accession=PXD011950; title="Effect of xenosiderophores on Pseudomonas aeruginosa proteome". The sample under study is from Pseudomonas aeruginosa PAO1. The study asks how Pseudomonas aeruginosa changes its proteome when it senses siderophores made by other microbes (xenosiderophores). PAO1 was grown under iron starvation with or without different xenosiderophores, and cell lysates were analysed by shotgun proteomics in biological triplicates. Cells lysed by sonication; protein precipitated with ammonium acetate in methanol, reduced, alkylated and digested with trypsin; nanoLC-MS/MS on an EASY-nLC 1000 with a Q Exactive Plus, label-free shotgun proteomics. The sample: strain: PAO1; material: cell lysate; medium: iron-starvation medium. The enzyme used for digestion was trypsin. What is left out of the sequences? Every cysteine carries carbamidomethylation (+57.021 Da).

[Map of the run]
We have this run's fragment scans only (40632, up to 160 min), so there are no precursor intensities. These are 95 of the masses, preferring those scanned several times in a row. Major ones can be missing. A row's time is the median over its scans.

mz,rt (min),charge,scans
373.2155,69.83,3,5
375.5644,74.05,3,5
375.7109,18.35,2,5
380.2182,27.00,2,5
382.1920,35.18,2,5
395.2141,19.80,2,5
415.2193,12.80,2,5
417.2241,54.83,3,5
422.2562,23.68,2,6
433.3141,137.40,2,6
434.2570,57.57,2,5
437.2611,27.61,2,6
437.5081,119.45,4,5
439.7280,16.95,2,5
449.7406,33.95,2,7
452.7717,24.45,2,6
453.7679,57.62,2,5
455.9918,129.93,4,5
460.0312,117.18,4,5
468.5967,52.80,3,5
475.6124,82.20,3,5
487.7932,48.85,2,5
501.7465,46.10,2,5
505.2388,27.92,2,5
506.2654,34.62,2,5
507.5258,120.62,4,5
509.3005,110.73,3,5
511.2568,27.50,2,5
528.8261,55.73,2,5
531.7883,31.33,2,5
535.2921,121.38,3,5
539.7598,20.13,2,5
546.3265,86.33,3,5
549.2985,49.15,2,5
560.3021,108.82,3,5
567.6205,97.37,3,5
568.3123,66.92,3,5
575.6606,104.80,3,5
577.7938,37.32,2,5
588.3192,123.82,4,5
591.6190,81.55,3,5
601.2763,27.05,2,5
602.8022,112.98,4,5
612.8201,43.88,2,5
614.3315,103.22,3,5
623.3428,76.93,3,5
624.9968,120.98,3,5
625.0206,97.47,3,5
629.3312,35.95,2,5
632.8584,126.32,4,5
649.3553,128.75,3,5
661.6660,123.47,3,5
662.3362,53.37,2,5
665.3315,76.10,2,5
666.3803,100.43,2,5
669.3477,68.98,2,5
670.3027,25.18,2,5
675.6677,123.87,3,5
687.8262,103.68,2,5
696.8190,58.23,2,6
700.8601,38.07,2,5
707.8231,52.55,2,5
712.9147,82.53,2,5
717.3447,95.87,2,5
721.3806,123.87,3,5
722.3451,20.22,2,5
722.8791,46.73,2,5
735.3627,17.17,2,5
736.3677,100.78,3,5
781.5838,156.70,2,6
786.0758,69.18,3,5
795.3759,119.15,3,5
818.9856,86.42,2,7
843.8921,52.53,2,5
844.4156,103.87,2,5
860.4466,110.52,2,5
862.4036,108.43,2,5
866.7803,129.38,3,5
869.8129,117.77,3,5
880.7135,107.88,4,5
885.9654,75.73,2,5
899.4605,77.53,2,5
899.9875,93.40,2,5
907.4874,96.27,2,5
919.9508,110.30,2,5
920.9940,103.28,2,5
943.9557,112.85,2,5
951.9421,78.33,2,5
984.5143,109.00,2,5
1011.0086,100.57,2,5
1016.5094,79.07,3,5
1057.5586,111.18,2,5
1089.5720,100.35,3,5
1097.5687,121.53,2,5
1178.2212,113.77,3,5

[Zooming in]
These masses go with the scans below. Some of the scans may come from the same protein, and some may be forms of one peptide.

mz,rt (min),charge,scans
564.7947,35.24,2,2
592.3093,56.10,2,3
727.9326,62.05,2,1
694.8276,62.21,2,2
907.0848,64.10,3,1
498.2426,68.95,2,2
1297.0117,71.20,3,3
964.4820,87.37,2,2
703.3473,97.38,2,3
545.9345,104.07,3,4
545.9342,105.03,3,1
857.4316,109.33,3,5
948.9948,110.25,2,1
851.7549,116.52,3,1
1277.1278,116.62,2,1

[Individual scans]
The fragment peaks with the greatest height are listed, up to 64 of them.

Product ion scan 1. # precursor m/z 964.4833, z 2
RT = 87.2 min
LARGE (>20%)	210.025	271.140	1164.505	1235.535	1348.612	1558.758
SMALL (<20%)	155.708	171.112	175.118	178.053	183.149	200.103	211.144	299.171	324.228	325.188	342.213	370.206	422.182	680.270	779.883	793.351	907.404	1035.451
Candidates, best first: {"VAAGAPILAEQNIEESCR": 0.99}
Protein: LexA repressor (lexA, P37452)
Peaks accounted for: 1558.76 -> y13 | 1235.54 -> y10 | 1348.61 -> y11 | 271.14 -> internal-AAGA | 1164.51 -> y9 | 299.17 -> b4 | 779.88 -> y13^2 | 342.21 -> a5 | 370.21 -> b5 | 200.10 -> internal-AAG | 680.27 -> y5 | 211.14 -> internal-PI | 907.40 -> y7 | 1035.45 -> y8 | 183.15 -> internal-PI-CO | 171.11 -> b2 | 793.35 -> y6 | 324.23 -> internal-PIL | 422.18 -> y3 | 175.12 -> y1

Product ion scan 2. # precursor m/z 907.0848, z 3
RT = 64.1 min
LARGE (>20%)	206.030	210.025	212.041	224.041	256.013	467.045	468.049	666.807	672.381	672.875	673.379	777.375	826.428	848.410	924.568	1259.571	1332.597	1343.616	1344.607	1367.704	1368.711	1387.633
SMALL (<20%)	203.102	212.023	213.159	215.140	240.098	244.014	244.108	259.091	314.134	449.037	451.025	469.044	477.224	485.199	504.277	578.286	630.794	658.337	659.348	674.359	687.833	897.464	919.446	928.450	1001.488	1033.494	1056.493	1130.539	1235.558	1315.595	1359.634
Candidates, best first: {"TTEPERTSVEEQPSDNAASADSLER": 0.90}
Protein: MotD (motD, G3XD90)
Peaks accounted for: 1332.60 -> y13 | 1387.63 -> b12 | 848.41 -> y8 | 1259.57 -> b11 | 777.38 -> y7 | 666.81 -> y13^2 | 1130.54 -> b10 | 1001.49 -> b9 | 1235.56 -> y12 | 919.45 -> y9 | 1359.63 -> a12 | 314.13 -> b3-H2O | 1033.49 -> y10 | 504.28 -> y4 | 485.20 -> internal-PSDNA | 203.10 -> b2

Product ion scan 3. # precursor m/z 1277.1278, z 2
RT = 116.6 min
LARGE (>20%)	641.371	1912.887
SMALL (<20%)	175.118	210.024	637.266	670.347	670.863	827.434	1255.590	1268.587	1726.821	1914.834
Candidates, best first: {"[-17.0265]-QQWQTLPFSDRQIDADPQLQR": 0.60}
Protein: Acyl-homoserine lactone acylase PvdQ (pvdQ, Q9I194), if the peptide is right
Peaks accounted for: 641.37 -> y5 | 1912.89 -> b16 | 1726.82 -> b14 | 827.43 -> y7 | 670.35 -> y11^2 | 175.12 -> y1 | 637.27 -> b5-H2O

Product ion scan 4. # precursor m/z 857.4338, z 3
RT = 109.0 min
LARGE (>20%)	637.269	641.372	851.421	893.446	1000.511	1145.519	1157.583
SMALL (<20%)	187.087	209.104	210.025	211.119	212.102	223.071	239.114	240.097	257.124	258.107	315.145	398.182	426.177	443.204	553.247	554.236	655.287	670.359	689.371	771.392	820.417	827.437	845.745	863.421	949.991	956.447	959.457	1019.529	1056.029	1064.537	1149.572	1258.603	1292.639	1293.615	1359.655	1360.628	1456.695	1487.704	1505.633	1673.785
Candidates, best first: {"QQWQTLPFSDRQIDADPQLQR": 0.90}
Protein: Acyl-homoserine lactone acylase PvdQ (pvdQ, Q9I194)
Peaks accounted for: 641.37 -> y5 | 893.45 -> y15^2 | 851.42 -> prec-H2O^3 | 1157.58 -> y19^2 | 1000.51 -> y17^2 | 956.45 -> b16-H2O^2 | 239.11 -> b2-H2O | 949.99 -> y16^2 | 257.12 -> b2 | 1064.54 -> y18^2 | 240.10 -> b2-NH3 | 827.44 -> y7 | 1056.03 -> y18-NH3^2 | 655.29 -> b5-NH3 | 315.15 -> internal-QW | 670.36 -> y11^2 | 771.39 -> y13^2 | 443.20 -> b3 | 426.18 -> b3-NH3 | 553.25 -> b4-H2O | 554.24 -> b4-NH3 | 863.42 -> b14-H2O^2

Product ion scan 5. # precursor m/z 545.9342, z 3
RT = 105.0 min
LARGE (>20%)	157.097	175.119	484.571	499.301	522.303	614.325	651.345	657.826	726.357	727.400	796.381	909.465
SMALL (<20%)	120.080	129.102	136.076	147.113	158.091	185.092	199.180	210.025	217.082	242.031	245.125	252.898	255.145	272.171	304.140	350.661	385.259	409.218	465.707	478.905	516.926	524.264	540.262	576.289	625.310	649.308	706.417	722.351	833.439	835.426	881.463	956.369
Candidates, best first: {"SPHYRDQTELFSR": 0.99}
Protein: Acyl-homoserine lactone acylase PvdQ (pvdQ, Q9I194)
Peaks accounted for: 484.57 -> y11^3 | 657.83 -> y10^2 | 726.36 -> y11^2 | 175.12 -> y1 | 522.30 -> y4 | 157.10 -> a2 | 651.35 -> y5 | 120.08 -> immonium F | 576.29 -> y9^2 | 185.09 -> b2 | 409.22 -> y3 | 304.14 -> b3-H2O | 516.93 -> y12^3 | 540.26 -> prec-NH3^3 | 649.31 -> y10-NH3^2 | 136.08 -> immonium Y | 158.09 -> y1-NH3 | 245.13 -> y2-NH3
Likely interfering peptide: AMAHITGGGLLDNIPR, 3+, precursor 545.96. Ions: 272.17 -> y2 | 385.26 -> y3 | 499.30 -> y4 | 524.26 -> b5 | 614.33 -> y5 | 625.31 -> b6 | 796.38 -> b9 | 909.47 -> b10

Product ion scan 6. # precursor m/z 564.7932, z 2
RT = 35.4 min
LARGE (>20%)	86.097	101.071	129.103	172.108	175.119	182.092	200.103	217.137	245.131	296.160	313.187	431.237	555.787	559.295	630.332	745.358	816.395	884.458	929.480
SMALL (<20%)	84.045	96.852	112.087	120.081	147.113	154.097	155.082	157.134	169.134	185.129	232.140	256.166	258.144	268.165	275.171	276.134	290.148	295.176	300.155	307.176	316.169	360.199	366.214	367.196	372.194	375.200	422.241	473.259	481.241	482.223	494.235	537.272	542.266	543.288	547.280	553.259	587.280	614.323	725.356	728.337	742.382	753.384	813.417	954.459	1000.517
Candidates, best first: {"QALADAQAQGR": 0.99}
Protein: Probable ClpA/B-type protease (PA1662, Q9I363)
Peaks accounted for: 555.79 -> prec-H2O^2 | 816.40 -> y8 | 745.36 -> y7 | 86.10 -> immonium L/I | 630.33 -> y6 | 929.48 -> y9 | 296.16 -> b3-NH3 | 200.10 -> b2 | 182.09 -> b2-H2O | 172.11 -> a2 | 313.19 -> b3 | 175.12 -> y1 | 559.30 -> y5 | 431.24 -> y4 | 101.07 -> a1 | 232.14 -> y2 | 185.13 -> internal-AL | 300.16 -> internal-LAD | 481.24 -> b5-H2O | 84.05 -> immonium Q-NH3 | 360.20 -> y3 | 295.18 -> b3-H2O | 1000.52 -> y10 | 157.13 -> internal-AL-CO | 367.20 -> b4-NH3 | 482.22 -> b5-NH3 | 366.21 -> b4-H2O | 112.09 -> immonium R-NH3 | 954.46 -> b10 | 542.27 -> y5-NH3 | 728.34 -> y7-NH3 | 553.26 -> b6-NH3 | 256.17 -> internal-ALA

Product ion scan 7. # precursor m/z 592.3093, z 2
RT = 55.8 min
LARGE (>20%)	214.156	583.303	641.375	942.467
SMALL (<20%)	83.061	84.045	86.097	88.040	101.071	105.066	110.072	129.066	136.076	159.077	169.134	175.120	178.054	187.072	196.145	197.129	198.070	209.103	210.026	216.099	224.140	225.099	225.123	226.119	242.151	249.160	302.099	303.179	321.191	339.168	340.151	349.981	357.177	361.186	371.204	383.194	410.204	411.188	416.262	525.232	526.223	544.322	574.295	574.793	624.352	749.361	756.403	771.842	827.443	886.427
Candidates, best first: {"QIDADPQLQR": 0.99}
Protein: Acyl-homoserine lactone acylase PvdQ (pvdQ, Q9I194)
Peaks accounted for: 641.38 -> y5 | 942.47 -> y8 | 583.30 -> prec-H2O^2 | 214.16 -> a2 | 525.23 -> b5-H2O | 340.15 -> b3-NH3 | 321.19 -> y5^2 | 756.40 -> y6 | 225.12 -> b2-NH3 | 175.12 -> y1 | 302.10 -> internal-DAD | 224.14 -> b2-H2O | 827.44 -> y7 | 339.17 -> b3-H2O | 187.07 -> internal-DA | 242.15 -> b2 | 416.26 -> y3 | 303.18 -> y2 | 410.20 -> b4-H2O | 411.19 -> b4-NH3 | 86.10 -> immonium L/I | 101.07 -> a1 | 84.05 -> immonium Q-NH3 | 226.12 -> internal-PQ | 624.35 -> y5-NH3 | 544.32 -> y4 | 159.08 -> internal-DA-CO | 357.18 -> b3 | 88.04 -> immonium D

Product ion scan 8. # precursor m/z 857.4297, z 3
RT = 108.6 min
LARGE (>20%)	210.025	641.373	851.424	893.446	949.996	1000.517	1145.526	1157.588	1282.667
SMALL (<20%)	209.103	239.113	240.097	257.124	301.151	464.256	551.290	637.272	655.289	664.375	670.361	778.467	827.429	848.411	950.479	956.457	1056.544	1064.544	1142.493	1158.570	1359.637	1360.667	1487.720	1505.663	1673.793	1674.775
The same precursor as scan 4 and at about the same time. The peaks in common include scan 4's y5, y7, y11^2, y15^2, y16^2, y17^2, y18^2 and y19^2.
Candidates, best first: {"QQWQTLPFSDRQIDADPQLQR": 0.90}
Protein: Acyl-homoserine lactone acylase PvdQ (pvdQ, Q9I194)
Peaks accounted for: 641.37 -> y5 | 893.45 -> y15^2 | 851.42 -> prec-H2O^3 | 1157.59 -> y19^2 | 1000.52 -> y17^2 | 950.00 -> y16^2 | 827.43 -> y7 | 956.46 -> b16-H2O^2 | 257.12 -> b2 | 239.11 -> b2-H2O | 1064.54 -> y18^2 | 655.29 -> b5-NH3 | 240.10 -> b2-NH3 | 670.36 -> y11^2

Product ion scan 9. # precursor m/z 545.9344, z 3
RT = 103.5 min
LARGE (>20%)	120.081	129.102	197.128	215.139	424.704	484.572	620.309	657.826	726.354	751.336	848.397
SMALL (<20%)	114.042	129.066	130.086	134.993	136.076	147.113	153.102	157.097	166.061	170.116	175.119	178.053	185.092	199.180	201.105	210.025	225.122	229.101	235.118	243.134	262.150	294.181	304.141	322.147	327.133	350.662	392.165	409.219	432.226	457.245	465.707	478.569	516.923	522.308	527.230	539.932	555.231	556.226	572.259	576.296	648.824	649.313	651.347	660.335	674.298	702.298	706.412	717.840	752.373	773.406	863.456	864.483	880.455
The same precursor as scan 5, but 2 min earlier. The peaks in common include that scan's y3, y4, y5, y9^2, y10^2, y11^2, y11^3 and y12^3.
Candidates, best first: {"SPHYRDQTELFSR": 0.99}
Protein: Acyl-homoserine lactone acylase PvdQ (pvdQ, Q9I194)
Peaks accounted for: 484.57 -> y11^3 | 657.83 -> y10^2 | 726.35 -> y11^2 | 120.08 -> immonium F | 522.31 -> y4 | 136.08 -> immonium Y | 175.12 -> y1 | 157.10 -> a2 | 304.14 -> b3-H2O | 409.22 -> y3 | 185.09 -> b2 | 516.92 -> y12^3 | 539.93 -> prec-H2O^3 | 576.30 -> y9^2 | 651.35 -> y5 | 717.84 -> y11-NH3^2 | 572.26 -> internal-HYRD | 649.31 -> y10-NH3^2 | 322.15 -> b3 | 262.15 -> y2 | 648.82 -> y10-H2O^2 | 880.46 -> y7

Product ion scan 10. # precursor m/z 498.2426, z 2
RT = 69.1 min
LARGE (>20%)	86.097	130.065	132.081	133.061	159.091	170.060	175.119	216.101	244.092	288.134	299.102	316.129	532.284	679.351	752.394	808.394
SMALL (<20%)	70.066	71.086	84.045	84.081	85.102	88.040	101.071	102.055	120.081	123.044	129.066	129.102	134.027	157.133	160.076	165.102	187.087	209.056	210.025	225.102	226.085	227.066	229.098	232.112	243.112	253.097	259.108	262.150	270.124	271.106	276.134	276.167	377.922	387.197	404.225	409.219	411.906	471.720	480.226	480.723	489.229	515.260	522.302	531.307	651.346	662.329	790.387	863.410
Relative to scan 5, the neutral mass is about 640.31 Da lighter. Recurring here: that scan's y1, y3, y4 and y5.
Candidates, best first: {"DQTELFSR": 0.98}
Protein: Acyl-homoserine lactone acylase PvdQ (pvdQ, Q9I194)
Peaks accounted for: 752.39 -> y6 | 175.12 -> y1 | 86.10 -> immonium L/I | 244.09 -> b2 | 522.30 -> y4 | 409.22 -> y3 | 120.08 -> immonium F | 651.35 -> y5 | 227.07 -> b2-NH3 | 88.04 -> a1 | 101.07 -> immonium Q | 262.15 -> y2 | 84.05 -> immonium E-H2O | 226.09 -> b2-H2O | 102.06 -> immonium E
Likely interfering peptide: WEFQQTR, 2+, precursor 497.74. Ions: 276.17 -> y2 | 316.13 -> b2 | 404.23 -> y3 | 532.28 -> y4 | 679.35 -> y5 | 808.39 -> y6

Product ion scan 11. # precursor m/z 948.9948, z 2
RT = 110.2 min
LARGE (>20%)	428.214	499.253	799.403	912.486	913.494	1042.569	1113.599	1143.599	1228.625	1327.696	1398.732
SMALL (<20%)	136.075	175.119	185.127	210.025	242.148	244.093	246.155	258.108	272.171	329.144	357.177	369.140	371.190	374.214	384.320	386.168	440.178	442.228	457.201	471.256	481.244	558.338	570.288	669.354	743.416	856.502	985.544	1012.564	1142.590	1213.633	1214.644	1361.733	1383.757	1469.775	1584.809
Candidates, best first: {"ALQDAAVDAGELNAALQAR": 0.99}
Protein: Probable ClpA/B-type protease (PA1662, Q9I363)
Peaks accounted for: 1228.63 -> y12 | 1327.70 -> y13 | 1042.57 -> y10 | 1113.60 -> y11 | 1398.73 -> y14 | 428.21 -> b4 | 499.25 -> b5 | 856.50 -> y8 | 258.11 -> internal-DAA | 1469.78 -> y15 | 743.42 -> y7 | 570.29 -> b6 | 244.09 -> internal-QD | 558.34 -> y5 | 1584.81 -> y16 | 185.13 -> b2 | 357.18 -> internal-LQD | 175.12 -> y1 | 374.21 -> y3 | 669.35 -> b7 | 471.26 -> a5 | 246.16 -> y2 | 386.17 -> internal-QDAA | 481.24 -> b5-H2O | 985.54 -> y9 | 371.19 -> internal-AGEL | 242.15 -> internal-LQ

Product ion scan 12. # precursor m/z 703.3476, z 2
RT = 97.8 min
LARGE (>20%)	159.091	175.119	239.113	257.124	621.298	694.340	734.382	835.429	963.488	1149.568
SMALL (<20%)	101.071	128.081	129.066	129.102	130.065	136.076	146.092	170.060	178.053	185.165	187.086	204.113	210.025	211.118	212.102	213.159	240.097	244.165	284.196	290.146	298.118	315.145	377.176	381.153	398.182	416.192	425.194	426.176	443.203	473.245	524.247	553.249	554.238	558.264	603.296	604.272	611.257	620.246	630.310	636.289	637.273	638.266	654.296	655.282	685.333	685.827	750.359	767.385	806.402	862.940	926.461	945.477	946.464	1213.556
Candidates, best first: {"QQWQTLPFSDR": 0.99}
Protein: Acyl-homoserine lactone acylase PvdQ (pvdQ, Q9I194)
Peaks accounted for: 621.30 -> y5 | 694.34 -> prec-H2O^2 | 1149.57 -> y9 | 835.43 -> y7 | 159.09 -> immonium W | 963.49 -> y8 | 239.11 -> b2-H2O | 175.12 -> y1 | 734.38 -> y6 | 257.12 -> b2 | 240.10 -> b2-NH3 | 426.18 -> b3-NH3 | 315.15 -> internal-QW | 398.18 -> internal-WQT-H2O | 101.07 -> a1 | 946.46 -> y8-NH3 | 443.20 -> b3 | 655.28 -> b5-NH3 | 604.27 -> y5-NH3 | 425.19 -> b3-H2O | 553.25 -> b4-H2O | 377.18 -> y3 | 524.25 -> y4 | 945.48 -> y8-H2O | 767.39 -> b6-H2O | 630.31 -> y10-H2O^2 | 1213.56 -> b10-H2O | 290.15 -> y2 | 654.30 -> b5-H2O | 416.19 -> internal-WQT | 554.24 -> b4-NH3 | 473.25 -> y8-H2O^2

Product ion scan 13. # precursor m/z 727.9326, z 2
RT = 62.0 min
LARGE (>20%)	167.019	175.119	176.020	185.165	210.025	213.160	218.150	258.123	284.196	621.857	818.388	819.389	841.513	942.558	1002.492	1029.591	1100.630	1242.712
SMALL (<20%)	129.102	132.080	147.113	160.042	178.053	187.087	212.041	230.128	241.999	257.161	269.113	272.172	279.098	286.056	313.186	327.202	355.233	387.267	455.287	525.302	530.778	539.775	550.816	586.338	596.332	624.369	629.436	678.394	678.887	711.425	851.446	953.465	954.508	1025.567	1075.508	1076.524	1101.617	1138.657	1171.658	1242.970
Candidates, best first: {"VIAAASTPDKLAVAK": 0.99}
Protein: Probable oxidoreductase (PA5234, Q9HTV6)
Peaks accounted for: 185.17 -> a2 | 213.16 -> b2 | 841.51 -> y8 | 284.20 -> b3 | 1029.59 -> y10 | 621.86 -> y13^2 | 1242.71 -> y13 | 1100.63 -> y11 | 218.15 -> y2 | 942.56 -> y9 | 147.11 -> y1 | 1171.66 -> y12 | 129.10 -> y1-H2O | 355.23 -> b4 | 624.37 -> internal-PDKLAV | 586.34 -> y12^2 | 954.51 -> b10 | 550.82 -> y11^2 | 525.30 -> b11-H2O^2 | 678.39 -> y14^2 | 327.20 -> internal-IAAA | 1138.66 -> b12 | 596.33 -> b7-H2O | 629.44 -> y6

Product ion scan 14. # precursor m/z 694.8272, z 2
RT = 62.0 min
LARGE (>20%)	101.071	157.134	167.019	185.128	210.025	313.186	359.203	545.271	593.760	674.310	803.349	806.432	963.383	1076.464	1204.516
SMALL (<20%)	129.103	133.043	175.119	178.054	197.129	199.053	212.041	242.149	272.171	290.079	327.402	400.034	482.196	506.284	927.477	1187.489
Candidates, best first: {"AIQLCEEGESPR": 0.99}
Protein: Phosphate-specific transport system accessory protein PhoU homolog (phoU, Q51547)
Peaks accounted for: 963.38 -> y8 | 1076.46 -> y9 | 313.19 -> b3 | 157.13 -> a2 | 101.07 -> immonium Q | 593.76 -> y10-H2O^2 | 803.35 -> y7 | 185.13 -> b2 | 545.27 -> y5 | 1204.52 -> y10 | 359.20 -> y3 | 674.31 -> y6 | 272.17 -> y2 | 242.15 -> internal-IQ | 482.20 -> y8^2 | 1187.49 -> y10-NH3 | 175.12 -> y1 | 290.08 -> internal-CE | 133.04 -> immonium C(cam)

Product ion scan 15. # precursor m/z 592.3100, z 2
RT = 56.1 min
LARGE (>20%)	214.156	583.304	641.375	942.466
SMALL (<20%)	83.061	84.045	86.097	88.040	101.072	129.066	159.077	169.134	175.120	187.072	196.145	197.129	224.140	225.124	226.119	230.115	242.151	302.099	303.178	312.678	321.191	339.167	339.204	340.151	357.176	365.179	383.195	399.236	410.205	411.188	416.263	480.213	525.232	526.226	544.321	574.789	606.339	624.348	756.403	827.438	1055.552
The same precursor as scan 7 and at about the same time. Recurring here: scan 7's y2, y3, y4, y5, y5^2, y6, y7 and y8.
Candidates, best first: {"QIDADPQLQR": 0.99}
Protein: Acyl-homoserine lactone acylase PvdQ (pvdQ, Q9I194)
Peaks accounted for: 641.38 -> y5 | 942.47 -> y8 | 583.30 -> prec-H2O^2 | 214.16 -> a2 | 525.23 -> b5-H2O | 340.15 -> b3-NH3 | 321.19 -> y5^2 | 756.40 -> y6 | 225.12 -> b2-NH3 | 827.44 -> y7 | 302.10 -> internal-DAD | 224.14 -> b2-H2O | 175.12 -> y1 | 187.07 -> internal-DA | 303.18 -> y2 | 339.17 -> b3-H2O | 416.26 -> y3 | 242.15 -> b2 | 624.35 -> y5-NH3 | 544.32 -> y4 | 226.12 -> internal-PQ | 411.19 -> b4-NH3 | 84.05 -> immonium Q-NH3 | 101.07 -> a1 | 410.21 -> b4-H2O | 86.10 -> immonium L/I | 159.08 -> internal-DA-CO | 312.68 -> y5-NH3^2 | 1055.55 -> y9 | 88.04 -> immonium D | 339.20 -> internal-PQL | 399.24 -> y3-NH3 | 357.18 -> b3

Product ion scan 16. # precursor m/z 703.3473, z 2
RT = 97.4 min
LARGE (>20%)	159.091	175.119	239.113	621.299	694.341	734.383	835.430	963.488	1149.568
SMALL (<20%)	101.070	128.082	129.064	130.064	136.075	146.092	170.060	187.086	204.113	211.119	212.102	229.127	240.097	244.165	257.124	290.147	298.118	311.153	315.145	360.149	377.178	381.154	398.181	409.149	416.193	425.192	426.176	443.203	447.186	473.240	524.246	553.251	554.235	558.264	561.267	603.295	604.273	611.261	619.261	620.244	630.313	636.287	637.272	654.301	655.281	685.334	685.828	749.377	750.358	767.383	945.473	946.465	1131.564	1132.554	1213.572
Same precursor as scan 12 and at about the same time. The peaks in common include that scan's y2, y3, y4, y5, y6, y7, y8 and y9.
Candidates, best first: {"QQWQTLPFSDR": 0.99}
Protein: Acyl-homoserine lactone acylase PvdQ (pvdQ, Q9I194)
Peaks accounted for: 621.30 -> y5 | 694.34 -> prec-H2O^2 | 1149.57 -> y9 | 835.43 -> y7 | 159.09 -> immonium W | 963.49 -> y8 | 239.11 -> b2-H2O | 734.38 -> y6 | 175.12 -> y1 | 257.12 -> b2 | 240.10 -> b2-NH3 | 315.15 -> internal-QW | 426.18 -> b3-NH3 | 398.18 -> internal-WQT-H2O | 946.47 -> y8-NH3 | 101.07 -> a1 | 443.20 -> b3 | 655.28 -> b5-NH3 | 604.27 -> y5-NH3 | 377.18 -> y3 | 425.19 -> b3-H2O | 553.25 -> b4-H2O | 767.38 -> b6-H2O | 630.31 -> y10-H2O^2 | 524.25 -> y4 | 554.24 -> b4-NH3 | 945.47 -> y8-H2O | 311.15 -> y5^2 | 416.19 -> internal-WQT | 473.24 -> y8-H2O^2 | 1131.56 -> y9-H2O | 290.15 -> y2 | 1213.57 -> b10-H2O | 360.15 -> y3-NH3 | 654.30 -> b5-H2O | 229.13 -> a2 | 447.19 -> internal-PFSD

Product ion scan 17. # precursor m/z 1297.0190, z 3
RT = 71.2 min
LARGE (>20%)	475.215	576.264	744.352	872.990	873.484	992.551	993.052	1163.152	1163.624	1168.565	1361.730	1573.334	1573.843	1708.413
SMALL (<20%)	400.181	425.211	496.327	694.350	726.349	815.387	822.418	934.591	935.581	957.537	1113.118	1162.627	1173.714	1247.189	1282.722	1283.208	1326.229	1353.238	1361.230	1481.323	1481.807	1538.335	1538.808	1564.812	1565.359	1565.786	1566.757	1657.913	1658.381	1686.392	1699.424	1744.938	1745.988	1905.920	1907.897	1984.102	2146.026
Candidates, best first: unidentified

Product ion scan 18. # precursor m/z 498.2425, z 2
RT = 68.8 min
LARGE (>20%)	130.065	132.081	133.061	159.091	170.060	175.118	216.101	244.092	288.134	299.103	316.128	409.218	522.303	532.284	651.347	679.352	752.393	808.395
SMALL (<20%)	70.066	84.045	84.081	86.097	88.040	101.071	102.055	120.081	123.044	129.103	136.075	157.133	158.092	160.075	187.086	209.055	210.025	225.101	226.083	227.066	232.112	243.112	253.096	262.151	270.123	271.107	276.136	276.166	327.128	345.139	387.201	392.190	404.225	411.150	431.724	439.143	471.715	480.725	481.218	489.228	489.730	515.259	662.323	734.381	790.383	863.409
Same precursor as scan 10 and at about the same time. Recurring here: scan 10's b2, y1, y2, y3, y4, y5 and y6.
Candidates, best first: {"DQTELFSR": 0.99}
Protein: Acyl-homoserine lactone acylase PvdQ (pvdQ, Q9I194)
Peaks accounted for: 752.39 -> y6 | 244.09 -> b2 | 522.30 -> y4 | 409.22 -> y3 | 175.12 -> y1 | 651.35 -> y5 | 120.08 -> immonium F | 88.04 -> a1 | 227.07 -> b2-NH3 | 86.10 -> immonium L/I | 262.15 -> y2 | 101.07 -> immonium Q | 84.05 -> immonium E-H2O | 226.08 -> b2-H2O | 489.73 -> prec-NH3^2 | 102.06 -> immonium E | 158.09 -> y1-NH3 | 345.14 -> b3 | 734.38 -> y6-H2O | 431.72 -> y7-H2O^2 | 327.13 -> b3-H2O | 392.19 -> y3-NH3
Likely interfering peptide: WEFQQTR, 2+, precursor 497.74. Ions: 276.17 -> y2 | 316.13 -> b2 | 404.23 -> y3 | 532.28 -> y4 | 679.35 -> y5 | 808.40 -> y6

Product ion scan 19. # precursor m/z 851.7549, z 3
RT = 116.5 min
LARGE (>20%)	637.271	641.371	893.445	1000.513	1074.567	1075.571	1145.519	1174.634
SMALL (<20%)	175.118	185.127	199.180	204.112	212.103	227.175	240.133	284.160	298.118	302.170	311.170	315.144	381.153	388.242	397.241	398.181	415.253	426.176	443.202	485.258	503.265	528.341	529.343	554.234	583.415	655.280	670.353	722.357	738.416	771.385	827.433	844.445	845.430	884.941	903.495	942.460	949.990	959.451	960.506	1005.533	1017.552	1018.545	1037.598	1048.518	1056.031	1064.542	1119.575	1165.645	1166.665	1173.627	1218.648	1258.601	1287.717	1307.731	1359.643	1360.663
Relative to scan 8, this peptide measures about 17.02 Da lighter. Recurring here: scan 8's y5, y7, y11^2, y15^2, y16^2, y17^2 and y18^2.
Candidates, best first: {"[-17.0265]-QQWQTLPFSDRQIDADPQLQR": 0.98}
Protein: Acyl-homoserine lactone acylase PvdQ (pvdQ, Q9I194)
Peaks accounted for: 893.45 -> y15^2 | 641.37 -> y5 | 637.27 -> b5-H2O | 1000.51 -> y17^2 | 827.43 -> y7 | 949.99 -> y16^2 | 655.28 -> b5 | 398.18 -> a3 | 175.12 -> y1 | 315.14 -> internal-QW | 426.18 -> b3 | 771.39 -> y13^2 | 1064.54 -> y18^2 | 884.94 -> y15-NH3^2 | 212.10 -> a2 | 670.35 -> y11^2 | 942.46 -> y8 | 1056.03 -> y18-NH3^2 | 554.23 -> b4 | 443.20 -> internal-QWQ
Likely interfering peptide: LIPAAAGAYQYPLLIK, 2+, precursor 851.50. Ions: 227.18 -> b2 | 583.42 -> y5 | 1037.60 -> y8 | 1119.58 -> b11 | 1307.73 -> y12

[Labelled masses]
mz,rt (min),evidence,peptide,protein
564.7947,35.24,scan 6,QALADAQAQGR,Probable ClpA/B-type protease (Q9I363)
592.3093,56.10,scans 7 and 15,QIDADPQLQR,pvdQ
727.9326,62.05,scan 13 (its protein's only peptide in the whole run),VIAAASTPDKLAVAK,Probable oxidoreductase (Q9HTV6) (rests on one peptide)
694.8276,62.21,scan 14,AIQLCEEGESPR,phoU
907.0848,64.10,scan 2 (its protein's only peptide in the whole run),TTEPERTSVEEQPSDNAASADSLER,motD (rests on one peptide)
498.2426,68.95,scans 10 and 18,DQTELFSR,pvdQ
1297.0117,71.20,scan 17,unlabelled,-
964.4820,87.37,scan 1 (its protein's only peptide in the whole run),VAAGAPILAEQNIEESCR,lexA (rests on one peptide)
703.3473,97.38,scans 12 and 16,QQWQTLPFSDR,pvdQ
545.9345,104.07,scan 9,SPHYRDQTELFSR,pvdQ
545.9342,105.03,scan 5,SPHYRDQTELFSR,pvdQ
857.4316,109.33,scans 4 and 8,QQWQTLPFSDRQIDADPQLQR,pvdQ
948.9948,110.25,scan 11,ALQDAAVDAGELNAALQAR,Probable ClpA/B-type protease (Q9I363)
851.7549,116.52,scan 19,[-17.0265]-QQWQTLPFSDRQIDADPQLQR,pvdQ
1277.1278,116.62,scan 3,[-17.0265]-QQWQTLPFSDRQIDADPQLQR (uncertain),"pvdQ, if the peptide is right"

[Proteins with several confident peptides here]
- Scans 4, 5, 7, 8, 9, 10, 12, 15, 16, 18 and 19: 5 peptides of Acyl-homoserine lactone acylase PvdQ (pvdQ, Q9I194). These scans cover residues 724-757 of its 762 residues. Scan 3 may belong here too.
- Scans 6 and 11: 2 peptides of Probable ClpA/B-type protease (PA1662, Q9I363). These scans cover residues 58-76 and 529-539 of its 877 residues.